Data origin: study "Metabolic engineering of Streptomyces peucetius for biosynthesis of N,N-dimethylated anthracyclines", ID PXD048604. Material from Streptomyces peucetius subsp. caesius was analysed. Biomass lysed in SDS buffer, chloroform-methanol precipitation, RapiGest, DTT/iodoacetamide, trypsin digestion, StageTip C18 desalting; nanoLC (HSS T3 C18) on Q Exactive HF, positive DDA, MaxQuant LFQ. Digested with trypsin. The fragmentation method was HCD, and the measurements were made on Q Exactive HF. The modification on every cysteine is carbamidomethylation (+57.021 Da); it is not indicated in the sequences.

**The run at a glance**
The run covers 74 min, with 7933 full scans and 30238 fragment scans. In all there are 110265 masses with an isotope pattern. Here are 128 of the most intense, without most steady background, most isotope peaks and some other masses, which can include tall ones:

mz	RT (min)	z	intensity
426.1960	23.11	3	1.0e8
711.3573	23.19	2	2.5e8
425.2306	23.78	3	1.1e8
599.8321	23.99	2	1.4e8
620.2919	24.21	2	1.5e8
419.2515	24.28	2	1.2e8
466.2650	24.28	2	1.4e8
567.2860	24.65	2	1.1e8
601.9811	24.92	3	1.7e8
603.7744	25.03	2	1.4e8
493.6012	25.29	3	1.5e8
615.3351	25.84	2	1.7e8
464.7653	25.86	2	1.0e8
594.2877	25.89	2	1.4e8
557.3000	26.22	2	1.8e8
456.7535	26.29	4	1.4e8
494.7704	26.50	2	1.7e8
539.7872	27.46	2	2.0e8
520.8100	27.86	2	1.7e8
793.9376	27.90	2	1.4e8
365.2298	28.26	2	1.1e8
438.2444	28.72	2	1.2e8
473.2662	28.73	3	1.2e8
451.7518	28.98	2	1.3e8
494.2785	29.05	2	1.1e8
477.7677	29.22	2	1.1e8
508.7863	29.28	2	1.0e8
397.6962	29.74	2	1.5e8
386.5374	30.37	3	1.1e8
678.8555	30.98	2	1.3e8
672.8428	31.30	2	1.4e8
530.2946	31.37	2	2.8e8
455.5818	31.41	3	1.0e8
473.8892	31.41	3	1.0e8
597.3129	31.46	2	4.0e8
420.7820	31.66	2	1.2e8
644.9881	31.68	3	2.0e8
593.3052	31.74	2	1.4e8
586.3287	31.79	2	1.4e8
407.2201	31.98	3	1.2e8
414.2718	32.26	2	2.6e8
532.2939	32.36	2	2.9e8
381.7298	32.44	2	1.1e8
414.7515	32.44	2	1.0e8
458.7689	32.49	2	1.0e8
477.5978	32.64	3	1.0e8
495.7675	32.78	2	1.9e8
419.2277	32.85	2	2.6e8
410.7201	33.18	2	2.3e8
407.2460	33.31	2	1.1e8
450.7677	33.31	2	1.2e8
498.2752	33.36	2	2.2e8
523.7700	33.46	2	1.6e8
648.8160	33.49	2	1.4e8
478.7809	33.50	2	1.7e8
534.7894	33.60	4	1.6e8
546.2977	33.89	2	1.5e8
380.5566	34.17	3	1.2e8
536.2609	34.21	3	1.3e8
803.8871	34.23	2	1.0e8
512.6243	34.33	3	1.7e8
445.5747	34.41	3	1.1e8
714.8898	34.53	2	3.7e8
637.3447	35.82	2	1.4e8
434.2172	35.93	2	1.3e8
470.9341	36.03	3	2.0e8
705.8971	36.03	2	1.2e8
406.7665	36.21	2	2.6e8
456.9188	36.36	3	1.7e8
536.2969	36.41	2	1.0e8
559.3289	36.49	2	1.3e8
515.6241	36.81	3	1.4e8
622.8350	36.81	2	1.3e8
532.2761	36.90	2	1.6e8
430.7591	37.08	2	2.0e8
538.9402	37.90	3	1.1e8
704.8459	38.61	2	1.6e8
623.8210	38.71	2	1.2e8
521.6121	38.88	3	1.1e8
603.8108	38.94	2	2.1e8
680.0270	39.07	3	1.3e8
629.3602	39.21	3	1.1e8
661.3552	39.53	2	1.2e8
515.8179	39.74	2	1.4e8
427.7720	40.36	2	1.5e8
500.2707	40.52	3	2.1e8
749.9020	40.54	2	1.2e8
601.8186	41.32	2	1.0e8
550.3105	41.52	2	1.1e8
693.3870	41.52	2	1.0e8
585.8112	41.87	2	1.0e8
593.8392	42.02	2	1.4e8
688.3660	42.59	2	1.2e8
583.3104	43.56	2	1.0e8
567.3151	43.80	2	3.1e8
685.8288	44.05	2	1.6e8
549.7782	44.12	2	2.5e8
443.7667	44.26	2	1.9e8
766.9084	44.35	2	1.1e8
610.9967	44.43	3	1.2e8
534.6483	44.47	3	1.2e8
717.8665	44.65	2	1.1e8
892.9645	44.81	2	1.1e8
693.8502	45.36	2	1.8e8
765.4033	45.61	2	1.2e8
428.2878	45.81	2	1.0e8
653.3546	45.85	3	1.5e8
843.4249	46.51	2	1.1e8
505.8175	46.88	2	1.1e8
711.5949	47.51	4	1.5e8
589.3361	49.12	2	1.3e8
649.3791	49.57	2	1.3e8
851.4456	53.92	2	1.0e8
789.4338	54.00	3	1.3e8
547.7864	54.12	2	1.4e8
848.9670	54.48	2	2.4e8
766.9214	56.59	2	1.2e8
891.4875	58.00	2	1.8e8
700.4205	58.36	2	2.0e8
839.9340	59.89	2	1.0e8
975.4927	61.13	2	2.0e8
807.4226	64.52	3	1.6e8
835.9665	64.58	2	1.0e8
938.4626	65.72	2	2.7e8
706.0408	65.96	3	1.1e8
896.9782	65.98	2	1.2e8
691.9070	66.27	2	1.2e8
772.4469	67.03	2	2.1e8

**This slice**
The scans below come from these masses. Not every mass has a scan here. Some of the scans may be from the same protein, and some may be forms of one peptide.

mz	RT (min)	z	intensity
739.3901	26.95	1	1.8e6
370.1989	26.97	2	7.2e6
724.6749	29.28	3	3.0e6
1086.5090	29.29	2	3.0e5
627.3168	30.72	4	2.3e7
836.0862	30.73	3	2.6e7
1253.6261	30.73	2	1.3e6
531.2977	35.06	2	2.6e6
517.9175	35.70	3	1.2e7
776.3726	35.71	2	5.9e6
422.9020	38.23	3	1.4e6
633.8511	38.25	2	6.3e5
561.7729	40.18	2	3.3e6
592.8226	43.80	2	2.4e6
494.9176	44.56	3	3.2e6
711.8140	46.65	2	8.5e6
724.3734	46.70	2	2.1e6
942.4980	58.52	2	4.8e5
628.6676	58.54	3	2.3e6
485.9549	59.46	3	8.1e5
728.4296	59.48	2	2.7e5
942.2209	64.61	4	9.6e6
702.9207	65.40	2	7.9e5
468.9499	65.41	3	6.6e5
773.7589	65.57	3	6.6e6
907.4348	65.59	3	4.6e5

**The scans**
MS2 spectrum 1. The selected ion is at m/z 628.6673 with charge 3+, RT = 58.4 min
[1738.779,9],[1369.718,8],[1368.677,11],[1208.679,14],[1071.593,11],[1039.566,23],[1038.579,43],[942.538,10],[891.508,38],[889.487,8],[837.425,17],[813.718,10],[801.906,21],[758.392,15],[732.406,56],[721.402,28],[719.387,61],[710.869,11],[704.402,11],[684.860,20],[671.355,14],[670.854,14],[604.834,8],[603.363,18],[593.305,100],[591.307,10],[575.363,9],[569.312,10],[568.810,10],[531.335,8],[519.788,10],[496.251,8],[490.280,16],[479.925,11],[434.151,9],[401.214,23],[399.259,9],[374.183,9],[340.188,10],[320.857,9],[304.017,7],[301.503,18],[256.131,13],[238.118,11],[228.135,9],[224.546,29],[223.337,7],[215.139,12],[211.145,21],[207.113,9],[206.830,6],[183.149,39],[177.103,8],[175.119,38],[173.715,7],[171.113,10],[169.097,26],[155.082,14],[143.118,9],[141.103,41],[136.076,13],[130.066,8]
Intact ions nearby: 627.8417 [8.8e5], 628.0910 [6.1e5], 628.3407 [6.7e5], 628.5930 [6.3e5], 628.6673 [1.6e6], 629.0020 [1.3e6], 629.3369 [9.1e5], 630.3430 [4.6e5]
Peak labels:
| m/z | ion |
|---|---|
| 175.119 | y1 |
| 496.251 | y4 |
| 593.305 | y5 |
| 721.402 | y6 |
| 891.508 | y8 |
| 1038.579 | y9 |
| 519.788 | y9^2 |
| 1208.679 | y11 |
| 684.860 | y12^2 |
| 758.392 | y13^2 |
| 801.906 | y14^2 |
| 837.425 | y15^2 |
| 211.145 | b2 |
| 183.149 | a2 |
| 238.118 | int. PAS-18 |
| 256.131 | int. PAS |
| 136.076 | imm Y |
Top hit: IPASFCGIFGLKPTYGR (99%)
Apparently also in the isolation window: SRFVIEPLEPGFGYTLGNSLRR (4+), giving b4 490.280, y4 531.335, b5 603.363, b6 732.406, b8 942.538

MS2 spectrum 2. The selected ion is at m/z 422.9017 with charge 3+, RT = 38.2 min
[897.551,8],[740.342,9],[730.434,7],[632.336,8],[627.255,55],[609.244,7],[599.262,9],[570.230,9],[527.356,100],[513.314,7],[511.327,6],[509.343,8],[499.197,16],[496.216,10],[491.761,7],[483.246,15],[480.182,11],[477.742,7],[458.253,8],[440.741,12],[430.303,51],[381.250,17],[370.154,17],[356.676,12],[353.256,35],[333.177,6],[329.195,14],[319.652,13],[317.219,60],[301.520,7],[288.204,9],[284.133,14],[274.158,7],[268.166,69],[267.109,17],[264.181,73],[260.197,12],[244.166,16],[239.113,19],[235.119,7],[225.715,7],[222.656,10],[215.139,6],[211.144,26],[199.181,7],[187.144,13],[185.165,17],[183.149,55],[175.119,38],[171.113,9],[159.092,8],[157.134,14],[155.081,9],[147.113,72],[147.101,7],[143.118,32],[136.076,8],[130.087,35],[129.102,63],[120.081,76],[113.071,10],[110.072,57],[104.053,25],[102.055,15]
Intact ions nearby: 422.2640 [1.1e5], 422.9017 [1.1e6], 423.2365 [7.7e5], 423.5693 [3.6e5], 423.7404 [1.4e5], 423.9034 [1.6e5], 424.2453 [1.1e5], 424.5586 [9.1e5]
Peak labels:
| m/z | ion |
|---|---|
| 147.113 | y1 |
| 260.197 | y2 |
| 317.219 | y3 |
| 430.303 | y4 |
| 527.356 | y5 |
| 264.181 | y5^2 |
| 370.154 | b3 |
| 499.197 | b4 |
| 570.230 | b5 |
| 627.255 | b6 |
| 740.342 | b7 |
| 129.102 | y1-18 |
| 130.087 | y1-17 |
| 609.244 | b6-18 |
| 599.262 | a6 |
| 143.118 | int. GI-28 |
| 171.113 | int. GI |
| 183.149 | int. IP-28 |
| 211.144 | int. IP |
| 239.113 | int. TH |
| 267.109 | int. HE |
| 268.166 | int. GIP |
| 381.250 | int. GIPL |
| 102.055 | imm E |
| 104.053 | imm M |
| 110.072 | imm H |
Top hit: MTHEAGIPLGLK (99%)
Protein: N5-carboxyaminoimidazole ribonucleotide synthase (purK, A0ABY6IHK2)

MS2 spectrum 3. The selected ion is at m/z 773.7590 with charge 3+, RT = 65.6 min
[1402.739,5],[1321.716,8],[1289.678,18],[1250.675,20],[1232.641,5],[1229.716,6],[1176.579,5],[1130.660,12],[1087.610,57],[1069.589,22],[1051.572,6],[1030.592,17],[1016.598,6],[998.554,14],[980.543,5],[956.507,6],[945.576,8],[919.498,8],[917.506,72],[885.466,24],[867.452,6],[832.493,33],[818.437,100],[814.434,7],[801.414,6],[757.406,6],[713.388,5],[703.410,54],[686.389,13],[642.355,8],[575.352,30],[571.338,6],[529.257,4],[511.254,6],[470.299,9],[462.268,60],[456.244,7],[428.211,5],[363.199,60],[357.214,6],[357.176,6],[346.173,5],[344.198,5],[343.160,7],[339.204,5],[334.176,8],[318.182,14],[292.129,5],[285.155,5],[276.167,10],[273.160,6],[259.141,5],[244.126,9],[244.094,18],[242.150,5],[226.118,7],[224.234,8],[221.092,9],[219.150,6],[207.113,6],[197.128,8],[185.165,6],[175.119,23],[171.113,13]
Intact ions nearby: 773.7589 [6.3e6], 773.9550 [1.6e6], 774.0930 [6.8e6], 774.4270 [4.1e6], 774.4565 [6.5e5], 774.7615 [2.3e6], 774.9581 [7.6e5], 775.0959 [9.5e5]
Peak labels:
| m/z | ion |
|---|---|
| 175.119 | y1 |
| 276.167 | y2 |
| 363.199 | y3 |
| 462.268 | y4 |
| 575.352 | y5 |
| 703.410 | y6 |
| 818.437 | y7 |
| 917.506 | y8 |
| 1030.592 | y9 |
| 1087.610 | y10 |
| 1250.675 | y11 |
| 1321.716 | y12 |
| 244.126 | b2 |
| 357.214 | b3 |
| 470.299 | b4 |
| 757.406 | b7 |
| 814.434 | b8 |
| 885.466 | b9 |
| 998.554 | b10 |
| 1069.589 | b11 |
| 1232.641 | b12 |
| 1289.678 | b13 |
| 259.141 | y2-17 |
| 346.173 | y3-17 |
| 686.389 | y6-17 |
| 801.414 | y7-17 |
| 226.118 | b2-18 |
| 339.204 | b3-18 |
| 867.452 | b9-18 |
| 980.543 | b10-18 |
| 1051.572 | b11-18 |
| 221.092 | int. YG |
| 242.150 | int. QI |
| 244.094 | int. DQ |
| 292.129 | int. AYG |
| 334.176 | int. YGL |
| 343.160 | int. VDQ |
| 357.176 | int. DQI |
| 456.244 | int. LVDQ |
Top hit: DKILTADGALAYGLVDQIVSTR (99%)
Apparently also in the isolation window: VAFVNALPVFIAGTK (2+), giving b2 171.113, b3 318.182, y8 832.493, y9 945.576, y11 1130.660

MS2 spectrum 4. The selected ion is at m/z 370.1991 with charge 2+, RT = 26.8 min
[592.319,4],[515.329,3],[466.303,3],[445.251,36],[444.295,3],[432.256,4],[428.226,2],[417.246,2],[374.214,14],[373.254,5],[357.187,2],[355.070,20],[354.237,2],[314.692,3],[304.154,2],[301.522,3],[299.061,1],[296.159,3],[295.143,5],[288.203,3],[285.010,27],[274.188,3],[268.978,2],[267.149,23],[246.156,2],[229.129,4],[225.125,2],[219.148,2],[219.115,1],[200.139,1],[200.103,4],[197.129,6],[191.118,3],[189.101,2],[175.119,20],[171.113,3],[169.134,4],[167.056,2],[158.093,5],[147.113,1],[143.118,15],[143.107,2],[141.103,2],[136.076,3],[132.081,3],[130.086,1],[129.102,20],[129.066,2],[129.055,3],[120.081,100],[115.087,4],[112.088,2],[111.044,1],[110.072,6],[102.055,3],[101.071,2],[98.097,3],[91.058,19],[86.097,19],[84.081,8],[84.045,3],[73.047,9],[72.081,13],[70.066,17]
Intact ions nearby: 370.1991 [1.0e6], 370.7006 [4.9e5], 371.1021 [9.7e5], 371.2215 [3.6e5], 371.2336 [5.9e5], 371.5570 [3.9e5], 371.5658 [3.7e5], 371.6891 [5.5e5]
Peak labels:
| m/z | ion |
|---|---|
| 175.119 | y1 |
| 246.156 | y2 |
| 374.214 | y4 |
| 445.251 | y5 |
| 592.319 | y6 |
| 295.143 | b2 |
| 158.093 | y1-17 |
| 229.129 | y2-17 |
| 357.187 | y4-17 |
| 428.226 | y5-17 |
| 267.149 | a2 |
| 101.071 | int. AG-28 |
| 129.066 | int. AG |
| 200.103 | int. AGA |
| 112.088 | imm R-17 |
| 120.081 | imm F |
Top hit: FFAGAAR (99%)
Protein: Gamma-aminobutyraldehyde dehydrogenase (OGH68_26705, A0ABY6ICG6)

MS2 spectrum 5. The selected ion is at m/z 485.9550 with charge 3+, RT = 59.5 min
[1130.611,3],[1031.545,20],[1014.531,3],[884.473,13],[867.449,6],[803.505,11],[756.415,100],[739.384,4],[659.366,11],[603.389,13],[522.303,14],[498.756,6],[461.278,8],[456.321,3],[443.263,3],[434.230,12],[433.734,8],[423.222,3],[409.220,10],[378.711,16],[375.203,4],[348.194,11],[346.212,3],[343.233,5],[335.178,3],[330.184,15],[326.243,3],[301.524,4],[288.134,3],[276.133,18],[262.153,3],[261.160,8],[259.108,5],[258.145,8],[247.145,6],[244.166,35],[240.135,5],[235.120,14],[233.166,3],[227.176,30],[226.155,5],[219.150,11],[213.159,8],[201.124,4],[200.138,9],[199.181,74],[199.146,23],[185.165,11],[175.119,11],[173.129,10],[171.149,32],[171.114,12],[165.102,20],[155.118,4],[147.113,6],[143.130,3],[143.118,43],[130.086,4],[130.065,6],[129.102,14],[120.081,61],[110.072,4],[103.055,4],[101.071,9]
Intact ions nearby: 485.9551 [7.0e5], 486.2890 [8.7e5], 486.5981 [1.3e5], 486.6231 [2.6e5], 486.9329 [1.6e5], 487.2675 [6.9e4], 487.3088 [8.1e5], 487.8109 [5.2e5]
Peak labels:
| m/z | ion |
|---|---|
| 175.119 | y1 |
| 262.153 | y2 |
| 409.220 | y3 |
| 522.303 | y4 |
| 659.366 | y5 |
| 330.184 | y5^2 |
| 756.415 | y6 |
| 378.711 | y6^2 |
| 884.473 | y7 |
| 1031.545 | y8 |
| 1130.611 | y9 |
| 227.176 | b2 |
| 326.243 | b3 |
| 739.384 | y6-17 |
| 867.449 | y7-17 |
| 433.734 | y7-18^2 |
| 434.230 | y7-17^2 |
| 199.181 | a2 |
| 171.149 | int. VV-28 |
| 185.165 | int. LV-28 |
| 199.146 | int. VV |
| 213.159 | int. LV |
| 219.150 | int. VF-28 |
| 233.166 | int. LF-28 |
| 235.120 | int. PH |
| 247.145 | int. VF |
| 261.160 | int. LF |
| 276.133 | int. FQ |
| 346.212 | int. VVF |
| 348.194 | int. LFS |
| 375.203 | int. VFQ |
| 101.071 | imm Q |
| 110.072 | imm H |
| 120.081 | imm F |
Top hit: LLVVFQPHLFSR (98%)
Protein: UDP-N-acetylmuramate--L-alanine ligase (murC, A0ABY6IEM7)

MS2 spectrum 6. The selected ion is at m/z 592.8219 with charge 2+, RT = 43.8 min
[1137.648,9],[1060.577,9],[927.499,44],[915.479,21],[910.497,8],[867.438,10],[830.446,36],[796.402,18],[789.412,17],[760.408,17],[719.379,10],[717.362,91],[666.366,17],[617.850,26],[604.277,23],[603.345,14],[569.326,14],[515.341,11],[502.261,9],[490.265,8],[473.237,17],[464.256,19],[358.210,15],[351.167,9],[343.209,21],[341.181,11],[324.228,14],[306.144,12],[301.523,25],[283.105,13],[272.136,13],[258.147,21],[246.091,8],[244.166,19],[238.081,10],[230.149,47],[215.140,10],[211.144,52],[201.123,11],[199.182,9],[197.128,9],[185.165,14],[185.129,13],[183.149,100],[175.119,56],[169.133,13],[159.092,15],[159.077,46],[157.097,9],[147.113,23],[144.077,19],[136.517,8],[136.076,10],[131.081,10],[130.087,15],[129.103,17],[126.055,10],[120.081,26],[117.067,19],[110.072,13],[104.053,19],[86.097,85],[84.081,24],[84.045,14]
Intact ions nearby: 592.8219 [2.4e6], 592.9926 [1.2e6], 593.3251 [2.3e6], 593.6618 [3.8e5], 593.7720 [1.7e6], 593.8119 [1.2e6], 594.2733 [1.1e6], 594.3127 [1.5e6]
Peak labels:
| m/z | ion |
|---|---|
| 147.113 | y1 |
| 244.166 | y2 |
| 358.210 | y3 |
| 473.237 | y4 |
| 604.277 | y5 |
| 717.362 | y6 |
| 830.446 | y7 |
| 927.499 | y8 |
| 464.256 | y8^2 |
| 159.077 | b2 |
| 258.147 | b3 |
| 129.103 | y1-18 |
| 130.087 | y1-17 |
| 341.181 | y3-17 |
| 131.081 | a2 |
| 230.149 | a3 |
| 324.228 | int. PIL |
| 84.081 | imm K-17 |
| 86.097 | imm L/I |
| 104.053 | imm M |
Top hit: TGVPILMDNPK (99%)
Protein: Type III pantothenate kinase (coaX, A0ABY6I9E4)

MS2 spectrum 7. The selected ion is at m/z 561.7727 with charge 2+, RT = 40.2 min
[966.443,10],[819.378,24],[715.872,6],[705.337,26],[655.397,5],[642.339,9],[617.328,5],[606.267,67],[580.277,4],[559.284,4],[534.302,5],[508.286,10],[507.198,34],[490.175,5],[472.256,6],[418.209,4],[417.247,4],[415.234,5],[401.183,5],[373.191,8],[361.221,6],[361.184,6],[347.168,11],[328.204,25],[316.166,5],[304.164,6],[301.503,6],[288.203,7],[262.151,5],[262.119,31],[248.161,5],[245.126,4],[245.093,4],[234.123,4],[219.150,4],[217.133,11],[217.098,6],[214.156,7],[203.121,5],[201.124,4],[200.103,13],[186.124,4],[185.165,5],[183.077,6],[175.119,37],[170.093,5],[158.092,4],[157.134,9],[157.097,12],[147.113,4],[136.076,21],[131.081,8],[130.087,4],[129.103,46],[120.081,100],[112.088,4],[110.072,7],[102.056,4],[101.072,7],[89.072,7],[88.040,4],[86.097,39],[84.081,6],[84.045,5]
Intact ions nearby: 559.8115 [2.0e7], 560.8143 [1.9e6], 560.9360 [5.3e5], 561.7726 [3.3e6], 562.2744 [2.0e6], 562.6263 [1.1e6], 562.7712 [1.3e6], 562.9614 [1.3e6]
Peak labels:
| m/z | ion |
|---|---|
| 175.119 | y1 |
| 347.168 | y3 |
| 507.198 | y4 |
| 606.267 | y5 |
| 705.337 | y6 |
| 819.378 | y7 |
| 966.443 | y8 |
| 157.097 | b2 |
| 304.164 | b3 |
| 418.209 | b4 |
| 158.092 | y1-17 |
| 490.175 | y4-17 |
| 401.183 | b4-17 |
| 129.103 | a2 |
| 234.123 | int. FN-28 |
| 262.119 | int. FN |
| 88.040 | imm D |
| 112.088 | imm R-17 |
| 120.081 | imm F |
Top hit: GVFNVVCGDR (99%)
Protein: Gamma-aminobutyraldehyde dehydrogenase (OGH68_26705, A0ABY6ICG6)

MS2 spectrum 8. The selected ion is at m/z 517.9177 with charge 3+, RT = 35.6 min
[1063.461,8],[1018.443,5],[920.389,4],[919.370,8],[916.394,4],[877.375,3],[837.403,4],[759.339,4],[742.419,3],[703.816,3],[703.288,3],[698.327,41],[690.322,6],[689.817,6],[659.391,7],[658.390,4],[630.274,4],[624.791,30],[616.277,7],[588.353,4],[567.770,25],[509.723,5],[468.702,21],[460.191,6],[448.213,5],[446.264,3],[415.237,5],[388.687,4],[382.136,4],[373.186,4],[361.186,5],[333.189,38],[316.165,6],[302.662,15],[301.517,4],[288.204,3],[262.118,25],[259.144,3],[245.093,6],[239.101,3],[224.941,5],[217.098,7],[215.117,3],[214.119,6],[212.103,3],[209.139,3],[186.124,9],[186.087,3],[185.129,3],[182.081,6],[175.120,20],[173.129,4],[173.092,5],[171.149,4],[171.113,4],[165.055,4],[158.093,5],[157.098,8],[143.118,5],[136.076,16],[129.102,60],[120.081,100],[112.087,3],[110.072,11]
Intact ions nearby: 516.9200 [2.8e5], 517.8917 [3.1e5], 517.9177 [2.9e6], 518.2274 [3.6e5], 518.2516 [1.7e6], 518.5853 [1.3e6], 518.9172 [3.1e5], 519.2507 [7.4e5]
Peak labels:
| m/z | ion |
|---|---|
| 175.120 | y1 |
| 333.189 | y3 |
| 448.213 | y4 |
| 302.662 | y5^2 |
| 388.687 | y7^2 |
| 468.702 | y8^2 |
| 567.770 | y10^2 |
| 624.791 | y11^2 |
| 698.327 | y12^2 |
| 157.098 | b2 |
| 158.093 | y1-17 |
| 215.117 | y2-17 |
| 316.165 | y3-17 |
| 919.370 | y8-17 |
| 460.191 | y8-17^2 |
| 1018.443 | y9-17 |
| 509.723 | y9-17^2 |
| 616.277 | y11-17^2 |
| 689.817 | y12-17^2 |
| 129.102 | a2 |
| 186.124 | int. NV-28 |
| 214.119 | int. NV |
| 262.118 | int. FN |
| 361.186 | int. VFN |
| 373.186 | int. RDT |
| 112.087 | imm R-17 |
| 120.081 | imm F |
| 690.322 | y12-17^2 M+1 |
Top hit: GVFNVVCGDRDTGR (99%)
Protein: Gamma-aminobutyraldehyde dehydrogenase (OGH68_26705, A0ABY6ICG6)

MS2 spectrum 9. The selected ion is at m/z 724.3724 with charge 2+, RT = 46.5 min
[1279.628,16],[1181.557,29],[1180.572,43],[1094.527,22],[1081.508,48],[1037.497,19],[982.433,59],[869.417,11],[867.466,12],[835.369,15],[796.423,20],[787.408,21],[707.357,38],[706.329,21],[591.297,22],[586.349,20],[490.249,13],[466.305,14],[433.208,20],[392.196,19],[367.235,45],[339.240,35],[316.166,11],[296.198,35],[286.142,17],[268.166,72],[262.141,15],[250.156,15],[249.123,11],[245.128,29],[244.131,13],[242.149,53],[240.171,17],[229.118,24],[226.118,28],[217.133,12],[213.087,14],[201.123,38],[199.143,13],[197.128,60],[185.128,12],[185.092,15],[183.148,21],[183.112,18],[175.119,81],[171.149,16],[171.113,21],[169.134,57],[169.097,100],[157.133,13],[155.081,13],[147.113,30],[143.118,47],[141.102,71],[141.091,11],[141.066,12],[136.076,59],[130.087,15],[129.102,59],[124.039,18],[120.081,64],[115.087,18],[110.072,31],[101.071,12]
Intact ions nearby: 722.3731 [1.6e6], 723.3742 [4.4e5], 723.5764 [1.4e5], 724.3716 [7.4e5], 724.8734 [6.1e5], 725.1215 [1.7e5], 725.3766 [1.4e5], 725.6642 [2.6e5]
Peak labels:
| m/z | ion |
|---|---|
| 147.113 | y1 |
| 262.141 | y2 |
| 490.249 | y4 |
| 591.297 | y5 |
| 706.329 | y6 |
| 835.369 | y7 |
| 982.433 | y8 |
| 1081.508 | y9 |
| 1180.572 | y10 |
| 1279.628 | y11 |
| 169.097 | b2 |
| 268.166 | b3 |
| 367.235 | b4 |
| 466.305 | b5 |
| 129.102 | y1-18 |
| 130.087 | y1-17 |
| 244.131 | y2-18 |
| 250.156 | b3-18 |
| 141.102 | a2 |
| 240.171 | a3 |
| 339.240 | a4 |
| 296.198 | int. PVV |
| 120.081 | imm F |
Top hit: APVVVFEDTDIDK (99%)
Protein: Gamma-aminobutyraldehyde dehydrogenase (OGH68_26705, A0ABY6ICG6)

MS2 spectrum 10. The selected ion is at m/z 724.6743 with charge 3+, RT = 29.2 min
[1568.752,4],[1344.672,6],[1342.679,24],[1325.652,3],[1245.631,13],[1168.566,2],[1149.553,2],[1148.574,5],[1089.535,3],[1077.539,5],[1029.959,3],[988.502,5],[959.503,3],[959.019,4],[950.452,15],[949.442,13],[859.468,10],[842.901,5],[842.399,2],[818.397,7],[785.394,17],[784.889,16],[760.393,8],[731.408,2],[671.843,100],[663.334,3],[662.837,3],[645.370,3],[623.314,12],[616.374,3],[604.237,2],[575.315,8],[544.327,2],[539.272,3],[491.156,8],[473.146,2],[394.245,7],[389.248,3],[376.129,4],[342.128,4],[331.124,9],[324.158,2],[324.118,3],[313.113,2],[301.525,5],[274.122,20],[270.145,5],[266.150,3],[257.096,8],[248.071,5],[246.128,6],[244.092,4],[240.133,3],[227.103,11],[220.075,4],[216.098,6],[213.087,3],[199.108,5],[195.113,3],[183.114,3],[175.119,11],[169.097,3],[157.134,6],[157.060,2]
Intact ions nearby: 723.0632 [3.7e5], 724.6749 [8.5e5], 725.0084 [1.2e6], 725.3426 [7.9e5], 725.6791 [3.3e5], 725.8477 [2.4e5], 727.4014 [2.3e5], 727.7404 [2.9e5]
Peak labels:
| m/z | ion |
|---|---|
| 175.119 | y1 |
| 389.248 | y3 |
| 575.315 | y5 |
| 818.397 | y7 |
| 949.442 | y8 |
| 1077.539 | y9 |
| 539.272 | y9^2 |
| 1148.574 | y10 |
| 1245.631 | y11 |
| 623.314 | y11^2 |
| 1342.679 | y12 |
| 671.843 | y12^2 |
| 1568.752 | y14 |
| 784.889 | y14^2 |
| 842.399 | y15^2 |
| 1029.959 | y18^2 |
| 274.122 | b2 |
| 604.237 | b5 |
| 1325.652 | y12-17 |
| 662.837 | y12-18^2 |
| 663.334 | y12-17^2 |
| 246.128 | a2 |
| 169.097 | int. PA |
| 195.113 | int. PP |
| 199.108 | int. PE-28 |
| 213.087 | int. DP |
| 216.098 | int. SQ |
| 220.075 | int. CS-28 |
| 227.103 | int. PE |
| 244.092 | int. QD |
| 248.071 | int. CS |
| 266.150 | int. PPA |
| 313.113 | int. SQD-18 |
| 324.118 | int. DPE-18 |
| 324.158 | int. PEP |
| 331.124 | int. SQD |
| 342.128 | int. DPE |
| 376.129 | int. CSQ |
| 394.245 | int. PPAK |
| 491.156 | int. CSQD |
| 785.394 | y14^2 M+1 |
| 950.452 | y8 M+1 |
Top hit: ICSQDPEPPAKMNEGETIR (99%)

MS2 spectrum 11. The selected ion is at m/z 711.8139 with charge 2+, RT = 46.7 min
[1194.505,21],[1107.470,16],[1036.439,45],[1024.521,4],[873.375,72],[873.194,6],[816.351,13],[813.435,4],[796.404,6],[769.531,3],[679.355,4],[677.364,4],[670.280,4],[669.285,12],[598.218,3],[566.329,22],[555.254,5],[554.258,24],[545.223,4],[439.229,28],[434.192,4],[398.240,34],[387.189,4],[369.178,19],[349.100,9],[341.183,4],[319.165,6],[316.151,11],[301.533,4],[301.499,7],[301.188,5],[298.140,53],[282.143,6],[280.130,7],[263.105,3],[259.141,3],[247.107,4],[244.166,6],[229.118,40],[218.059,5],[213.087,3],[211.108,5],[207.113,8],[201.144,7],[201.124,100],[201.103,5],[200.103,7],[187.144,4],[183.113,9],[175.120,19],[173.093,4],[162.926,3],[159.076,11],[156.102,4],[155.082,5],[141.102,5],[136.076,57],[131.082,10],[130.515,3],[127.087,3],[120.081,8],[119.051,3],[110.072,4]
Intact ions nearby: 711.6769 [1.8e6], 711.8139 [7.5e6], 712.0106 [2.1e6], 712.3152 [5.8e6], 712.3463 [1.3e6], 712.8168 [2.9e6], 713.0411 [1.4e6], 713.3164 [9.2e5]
Peak labels:
| m/z | ion |
|---|---|
| 175.120 | y1 |
| 439.229 | y3 |
| 554.258 | y4 |
| 669.285 | y5 |
| 816.351 | y6 |
| 873.375 | y7 |
| 1036.439 | y8 |
| 1107.470 | y9 |
| 1194.505 | y10 |
| 229.118 | b2 |
| 316.151 | b3 |
| 387.189 | b4 |
| 259.141 | y2-17 |
| 211.108 | b2-18 |
| 298.140 | b3-18 |
| 369.178 | b4-18 |
| 201.124 | a2 |
| 131.082 | int. SA-28 |
| 159.076 | int. SA |
| 263.105 | int. FD |
| 120.081 | imm F |
| 136.076 | imm Y |
Top hit: DLSAYGFDDYTR (99%)
Protein: Gamma-aminobutyraldehyde dehydrogenase (OGH68_26705, A0ABY6ICG6)

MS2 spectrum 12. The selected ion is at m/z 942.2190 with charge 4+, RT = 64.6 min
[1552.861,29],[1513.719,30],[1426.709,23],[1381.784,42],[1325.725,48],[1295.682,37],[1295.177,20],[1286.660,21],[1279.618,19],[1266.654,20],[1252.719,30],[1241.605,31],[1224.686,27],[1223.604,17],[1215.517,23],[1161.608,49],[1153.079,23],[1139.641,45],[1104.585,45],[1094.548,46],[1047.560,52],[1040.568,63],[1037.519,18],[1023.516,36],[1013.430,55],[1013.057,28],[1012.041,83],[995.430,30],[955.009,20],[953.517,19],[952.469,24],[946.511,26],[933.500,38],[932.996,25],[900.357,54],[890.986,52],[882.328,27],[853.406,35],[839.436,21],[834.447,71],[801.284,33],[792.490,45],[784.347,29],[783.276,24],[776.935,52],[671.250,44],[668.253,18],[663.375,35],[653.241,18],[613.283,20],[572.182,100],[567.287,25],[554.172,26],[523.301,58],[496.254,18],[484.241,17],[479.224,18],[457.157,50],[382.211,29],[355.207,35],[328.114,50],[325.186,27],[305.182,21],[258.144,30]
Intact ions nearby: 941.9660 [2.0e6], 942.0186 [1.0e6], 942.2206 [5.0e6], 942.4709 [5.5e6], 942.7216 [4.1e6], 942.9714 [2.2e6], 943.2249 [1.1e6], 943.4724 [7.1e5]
Peak labels:
| m/z | ion |
|---|---|
| 355.207 | y3 |
| 523.301 | y5 |
| 792.490 | y7 |
| 1224.686 | y11 |
| 1325.725 | y12 |
| 663.375 | y12^2 |
| 1552.861 | y14 |
| 776.935 | y14^2 |
| 834.447 | y15^2 |
| 890.986 | y16^2 |
| 955.009 | y17^2 |
| 1012.041 | y18^2 |
| 1047.560 | y19^2 |
| 1104.585 | y20^2 |
| 1161.608 | y21^2 |
| 1266.654 | y23^2 |
| 1295.177 | y24^2 |
| 801.284 | b8 |
| 900.357 | b9 |
| 1013.430 | b10 |
| 946.511 | y17-17^2 |
| 1153.079 | y21-17^2 |
| 1286.660 | y24-17^2 |
| 668.253 | b7-18 |
| 783.276 | b8-18 |
| 995.430 | b10-18 |
| 1215.517 | b12-18 |
| 258.144 | int. VTG |
| 325.186 | int. PLN |
| 328.114 | int. PDD |
| 382.211 | int. GPLN |
| 457.157 | int. PDDE |
| 572.182 | int. PDDED |
| 671.250 | int. PDDEDV |
| 1295.682 | y24^2 M+1 |
Top hit: TGAPDDEDVLYGPLNNANQLDQVTGFIDRLPAHAK via the M+1 peak (95%)
Protein: Gamma-aminobutyraldehyde dehydrogenase (OGH68_26705, A0ABY6ICG6)

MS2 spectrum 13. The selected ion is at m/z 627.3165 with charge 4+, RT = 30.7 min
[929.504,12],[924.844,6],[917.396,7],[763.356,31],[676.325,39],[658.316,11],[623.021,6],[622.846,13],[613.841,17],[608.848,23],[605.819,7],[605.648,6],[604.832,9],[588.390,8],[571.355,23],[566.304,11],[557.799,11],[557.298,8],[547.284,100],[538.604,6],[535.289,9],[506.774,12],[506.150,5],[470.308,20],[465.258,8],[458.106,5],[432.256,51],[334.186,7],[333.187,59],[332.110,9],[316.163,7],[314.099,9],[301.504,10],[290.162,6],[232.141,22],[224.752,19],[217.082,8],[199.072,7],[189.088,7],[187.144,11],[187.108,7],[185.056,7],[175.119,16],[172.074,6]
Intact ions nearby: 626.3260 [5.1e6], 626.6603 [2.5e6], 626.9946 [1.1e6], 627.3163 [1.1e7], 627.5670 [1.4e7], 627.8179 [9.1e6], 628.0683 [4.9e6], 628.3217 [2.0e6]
Peak labels:
| m/z | ion |
|---|---|
| 175.119 | y1 |
| 232.141 | y2 |
| 333.187 | y3 |
| 432.256 | y4 |
| 547.284 | y5 |
| 676.325 | y6 |
| 763.356 | y7 |
| 470.308 | b4 |
| 571.355 | b5 |
| 929.504 | b8 |
| 465.258 | b8^2 |
| 566.304 | b10^2 |
| 622.846 | b11^2 |
| 316.163 | y3-17 |
| 658.316 | y6-18 |
| 917.396 | y9-17 |
| 506.774 | b9-18^2 |
| 557.298 | b10-18^2 |
| 613.841 | b11-18^2 |
| 189.088 | int. DT-28 |
| 199.072 | int. DT-18 |
| 217.082 | int. DT |
| 314.099 | int. DDT-18 |
| 332.110 | int. DDT |
| 557.799 | b10-18^2 M+1 |
Top hit: RVTITKDDTTIVDGGGNSEDVTGR (99%)

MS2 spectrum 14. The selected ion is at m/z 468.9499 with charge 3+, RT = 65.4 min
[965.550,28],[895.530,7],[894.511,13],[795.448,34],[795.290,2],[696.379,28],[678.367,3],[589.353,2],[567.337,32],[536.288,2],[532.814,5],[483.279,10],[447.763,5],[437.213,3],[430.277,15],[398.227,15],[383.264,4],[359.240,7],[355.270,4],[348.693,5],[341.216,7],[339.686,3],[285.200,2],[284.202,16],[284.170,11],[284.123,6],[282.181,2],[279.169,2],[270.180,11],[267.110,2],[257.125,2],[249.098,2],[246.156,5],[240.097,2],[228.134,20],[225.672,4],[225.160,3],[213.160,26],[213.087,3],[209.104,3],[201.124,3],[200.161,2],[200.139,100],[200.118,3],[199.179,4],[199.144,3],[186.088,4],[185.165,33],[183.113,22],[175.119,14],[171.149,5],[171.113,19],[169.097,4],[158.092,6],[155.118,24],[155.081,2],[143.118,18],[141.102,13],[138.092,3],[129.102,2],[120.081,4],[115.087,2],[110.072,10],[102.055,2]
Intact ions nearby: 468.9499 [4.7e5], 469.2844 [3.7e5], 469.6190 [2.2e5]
Peak labels:
| m/z | ion |
|---|---|
| 175.119 | y1 |
| 246.156 | y2 |
| 359.240 | y3 |
| 430.277 | y4 |
| 567.337 | y5 |
| 284.170 | y5^2 |
| 696.379 | y6 |
| 348.693 | y6^2 |
| 795.448 | y7 |
| 398.227 | y7^2 |
| 894.511 | y8 |
| 447.763 | y8^2 |
| 965.550 | y9 |
| 483.279 | y9^2 |
| 532.814 | y10^2 |
| 589.353 | y11^2 |
| 228.134 | b2 |
| 341.216 | b3 |
| 158.092 | y1-17 |
| 678.367 | y6-18 |
| 339.686 | y6-18^2 |
| 200.139 | a2 |
| 143.118 | int. VA-28 |
| 171.113 | int. VA |
| 171.149 | int. VV-28 |
| 185.165 | int. LV-28 |
| 199.144 | int. VV |
| 209.104 | int. HA |
| 213.160 | int. LV |
| 249.098 | int. EH-18 |
| 267.110 | int. EH |
| 270.180 | int. VAV |
| 383.264 | int. LVAV |
| 437.213 | int. VEHA |
| 102.055 | imm E |
| 110.072 | imm H |
Top hit: NILVAVVEHALAR (99%)

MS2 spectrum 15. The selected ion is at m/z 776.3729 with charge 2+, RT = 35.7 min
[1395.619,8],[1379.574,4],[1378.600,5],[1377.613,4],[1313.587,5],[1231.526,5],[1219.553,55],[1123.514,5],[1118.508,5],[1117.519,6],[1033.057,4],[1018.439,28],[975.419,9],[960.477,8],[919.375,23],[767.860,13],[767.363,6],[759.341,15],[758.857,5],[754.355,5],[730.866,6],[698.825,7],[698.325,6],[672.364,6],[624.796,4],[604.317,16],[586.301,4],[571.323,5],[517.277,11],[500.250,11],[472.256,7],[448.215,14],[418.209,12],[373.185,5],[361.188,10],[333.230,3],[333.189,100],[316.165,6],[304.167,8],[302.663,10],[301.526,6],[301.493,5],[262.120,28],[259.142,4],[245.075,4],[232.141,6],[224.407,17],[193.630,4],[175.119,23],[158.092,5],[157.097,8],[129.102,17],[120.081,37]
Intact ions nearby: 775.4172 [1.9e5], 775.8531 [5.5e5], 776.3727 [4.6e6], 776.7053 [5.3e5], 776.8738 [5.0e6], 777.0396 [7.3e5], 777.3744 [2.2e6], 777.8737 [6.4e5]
Same neutral mass as scan 8, at another charge and at about the same time. Recurring here: that scan's b2, y1, y3, y4, y11^2 and y12^2.
Peak labels:
| m/z | ion |
|---|---|
| 175.119 | y1 |
| 232.141 | y2 |
| 333.189 | y3 |
| 448.215 | y4 |
| 604.317 | y5 |
| 624.796 | y11^2 |
| 698.325 | y12^2 |
| 157.097 | b2 |
| 304.167 | b3 |
| 418.209 | b4 |
| 517.277 | b5 |
| 1219.553 | b11 |
| 1377.613 | b13 |
| 158.092 | y1-17 |
| 316.165 | y3-17 |
| 586.301 | y5-18 |
| 919.375 | y8-17 |
| 1018.439 | y9-17 |
| 1117.519 | y10-17 |
| 1378.600 | y12-17 |
| 500.250 | b5-17 |
| 759.341 | b7-17 |
| 129.102 | a2 |
| 767.363 | precursor-18^2 |
| 767.860 | precursor-17^2 |
| 262.120 | int. FN |
| 361.188 | int. VFN |
| 373.185 | int. RDT |
| 120.081 | imm F |
| 698.825 | y12^2 M+1 |
Top hit: GVFNVVCGDRDTGR (99%)
Protein: Gamma-aminobutyraldehyde dehydrogenase (OGH68_26705, A0ABY6ICG6)

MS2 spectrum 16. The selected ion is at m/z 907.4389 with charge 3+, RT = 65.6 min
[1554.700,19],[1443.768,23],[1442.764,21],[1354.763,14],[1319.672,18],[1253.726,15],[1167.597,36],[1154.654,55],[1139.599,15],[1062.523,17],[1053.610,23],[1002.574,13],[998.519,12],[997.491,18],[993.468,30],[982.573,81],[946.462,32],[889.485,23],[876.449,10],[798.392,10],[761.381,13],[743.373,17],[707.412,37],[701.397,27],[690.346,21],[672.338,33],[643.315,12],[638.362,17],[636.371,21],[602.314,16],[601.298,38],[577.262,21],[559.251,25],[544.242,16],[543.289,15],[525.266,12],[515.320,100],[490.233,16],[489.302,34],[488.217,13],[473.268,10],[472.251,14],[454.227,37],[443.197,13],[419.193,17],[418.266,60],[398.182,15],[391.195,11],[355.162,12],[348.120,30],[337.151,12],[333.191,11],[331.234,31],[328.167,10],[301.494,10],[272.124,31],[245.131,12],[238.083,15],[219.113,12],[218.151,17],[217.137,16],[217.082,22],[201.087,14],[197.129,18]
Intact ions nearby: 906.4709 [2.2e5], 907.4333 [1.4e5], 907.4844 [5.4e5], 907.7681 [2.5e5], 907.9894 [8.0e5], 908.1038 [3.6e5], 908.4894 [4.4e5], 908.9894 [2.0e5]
Peak labels:
| m/z | ion |
|---|---|
| 333.191 | y2 |
| 993.468 | y8 |
| 638.362 | b6 |
| 798.392 | b7 |
| 997.491 | b9 |
| 1167.597 | b11 |
| 490.233 | b9-18^2 |
| 1139.599 | a11 |
Top hit: REPVGVCAQVAPWNYPMMMAVWK (90%)
Protein: Gamma-aminobutyraldehyde dehydrogenase (OGH68_26705, A0ABY6ICG6)

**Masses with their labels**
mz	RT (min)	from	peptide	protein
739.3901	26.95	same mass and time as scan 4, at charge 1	FFAGAAR	Gamma-aminobutyraldehyde dehydrogenase (A0ABY6ICG6)
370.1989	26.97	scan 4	FFAGAAR	Gamma-aminobutyraldehyde dehydrogenase (A0ABY6ICG6)
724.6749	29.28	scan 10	ICSQDPEPPAKMNEGETIR	-
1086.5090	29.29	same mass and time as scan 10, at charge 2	ICSQDPEPPAKMNEGETIR	-
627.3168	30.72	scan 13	RVTITKDDTTIVDGGGNSEDVTGR	-
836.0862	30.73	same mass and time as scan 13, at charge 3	RVTITKDDTTIVDGGGNSEDVTGR	-
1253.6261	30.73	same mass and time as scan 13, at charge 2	RVTITKDDTTIVDGGGNSEDVTGR	-
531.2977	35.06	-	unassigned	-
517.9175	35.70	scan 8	GVFNVVCGDRDTGR	Gamma-aminobutyraldehyde dehydrogenase (A0ABY6ICG6)
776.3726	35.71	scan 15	GVFNVVCGDRDTGR	Gamma-aminobutyraldehyde dehydrogenase (A0ABY6ICG6)
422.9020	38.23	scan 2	MTHEAGIPLGLK	purK
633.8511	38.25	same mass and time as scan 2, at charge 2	MTHEAGIPLGLK	purK
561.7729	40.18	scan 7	GVFNVVCGDR	Gamma-aminobutyraldehyde dehydrogenase (A0ABY6ICG6)
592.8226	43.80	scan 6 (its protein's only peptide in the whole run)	TGVPILMDNPK	coaX (rests on one peptide)
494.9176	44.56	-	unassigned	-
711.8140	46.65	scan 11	DLSAYGFDDYTR	Gamma-aminobutyraldehyde dehydrogenase (A0ABY6ICG6)
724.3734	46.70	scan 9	APVVVFEDTDIDK	Gamma-aminobutyraldehyde dehydrogenase (A0ABY6ICG6)
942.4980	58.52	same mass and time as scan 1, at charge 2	IPASFCGIFGLKPTYGR	-
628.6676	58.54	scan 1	IPASFCGIFGLKPTYGR	-
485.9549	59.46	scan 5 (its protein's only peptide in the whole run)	LLVVFQPHLFSR	murC (rests on one peptide)
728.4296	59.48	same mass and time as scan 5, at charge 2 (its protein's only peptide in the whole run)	LLVVFQPHLFSR	murC (rests on one peptide)
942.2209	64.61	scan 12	TGAPDDEDVLYGPLNNANQLDQVTGFIDRLPAHAK via the M+1 peak	Gamma-aminobutyraldehyde dehydrogenase (A0ABY6ICG6)
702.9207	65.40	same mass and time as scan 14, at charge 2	NILVAVVEHALAR	-
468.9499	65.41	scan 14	NILVAVVEHALAR	-
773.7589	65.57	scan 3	DKILTADGALAYGLVDQIVSTR	-
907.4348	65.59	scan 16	REPVGVCAQVAPWNYPMMMAVWK	Gamma-aminobutyraldehyde dehydrogenase (A0ABY6ICG6)

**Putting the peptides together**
- Scans 4, 7, 8, 9, 11, 12, 15 and 16: 7 peptides of Gamma-aminobutyraldehyde dehydrogenase (OGH68_26705, A0ABY6ICG6). These scans cover residues 116-122, 142-164, 201-214, 256-268, 314-348 and 458-469 of its 479 residues.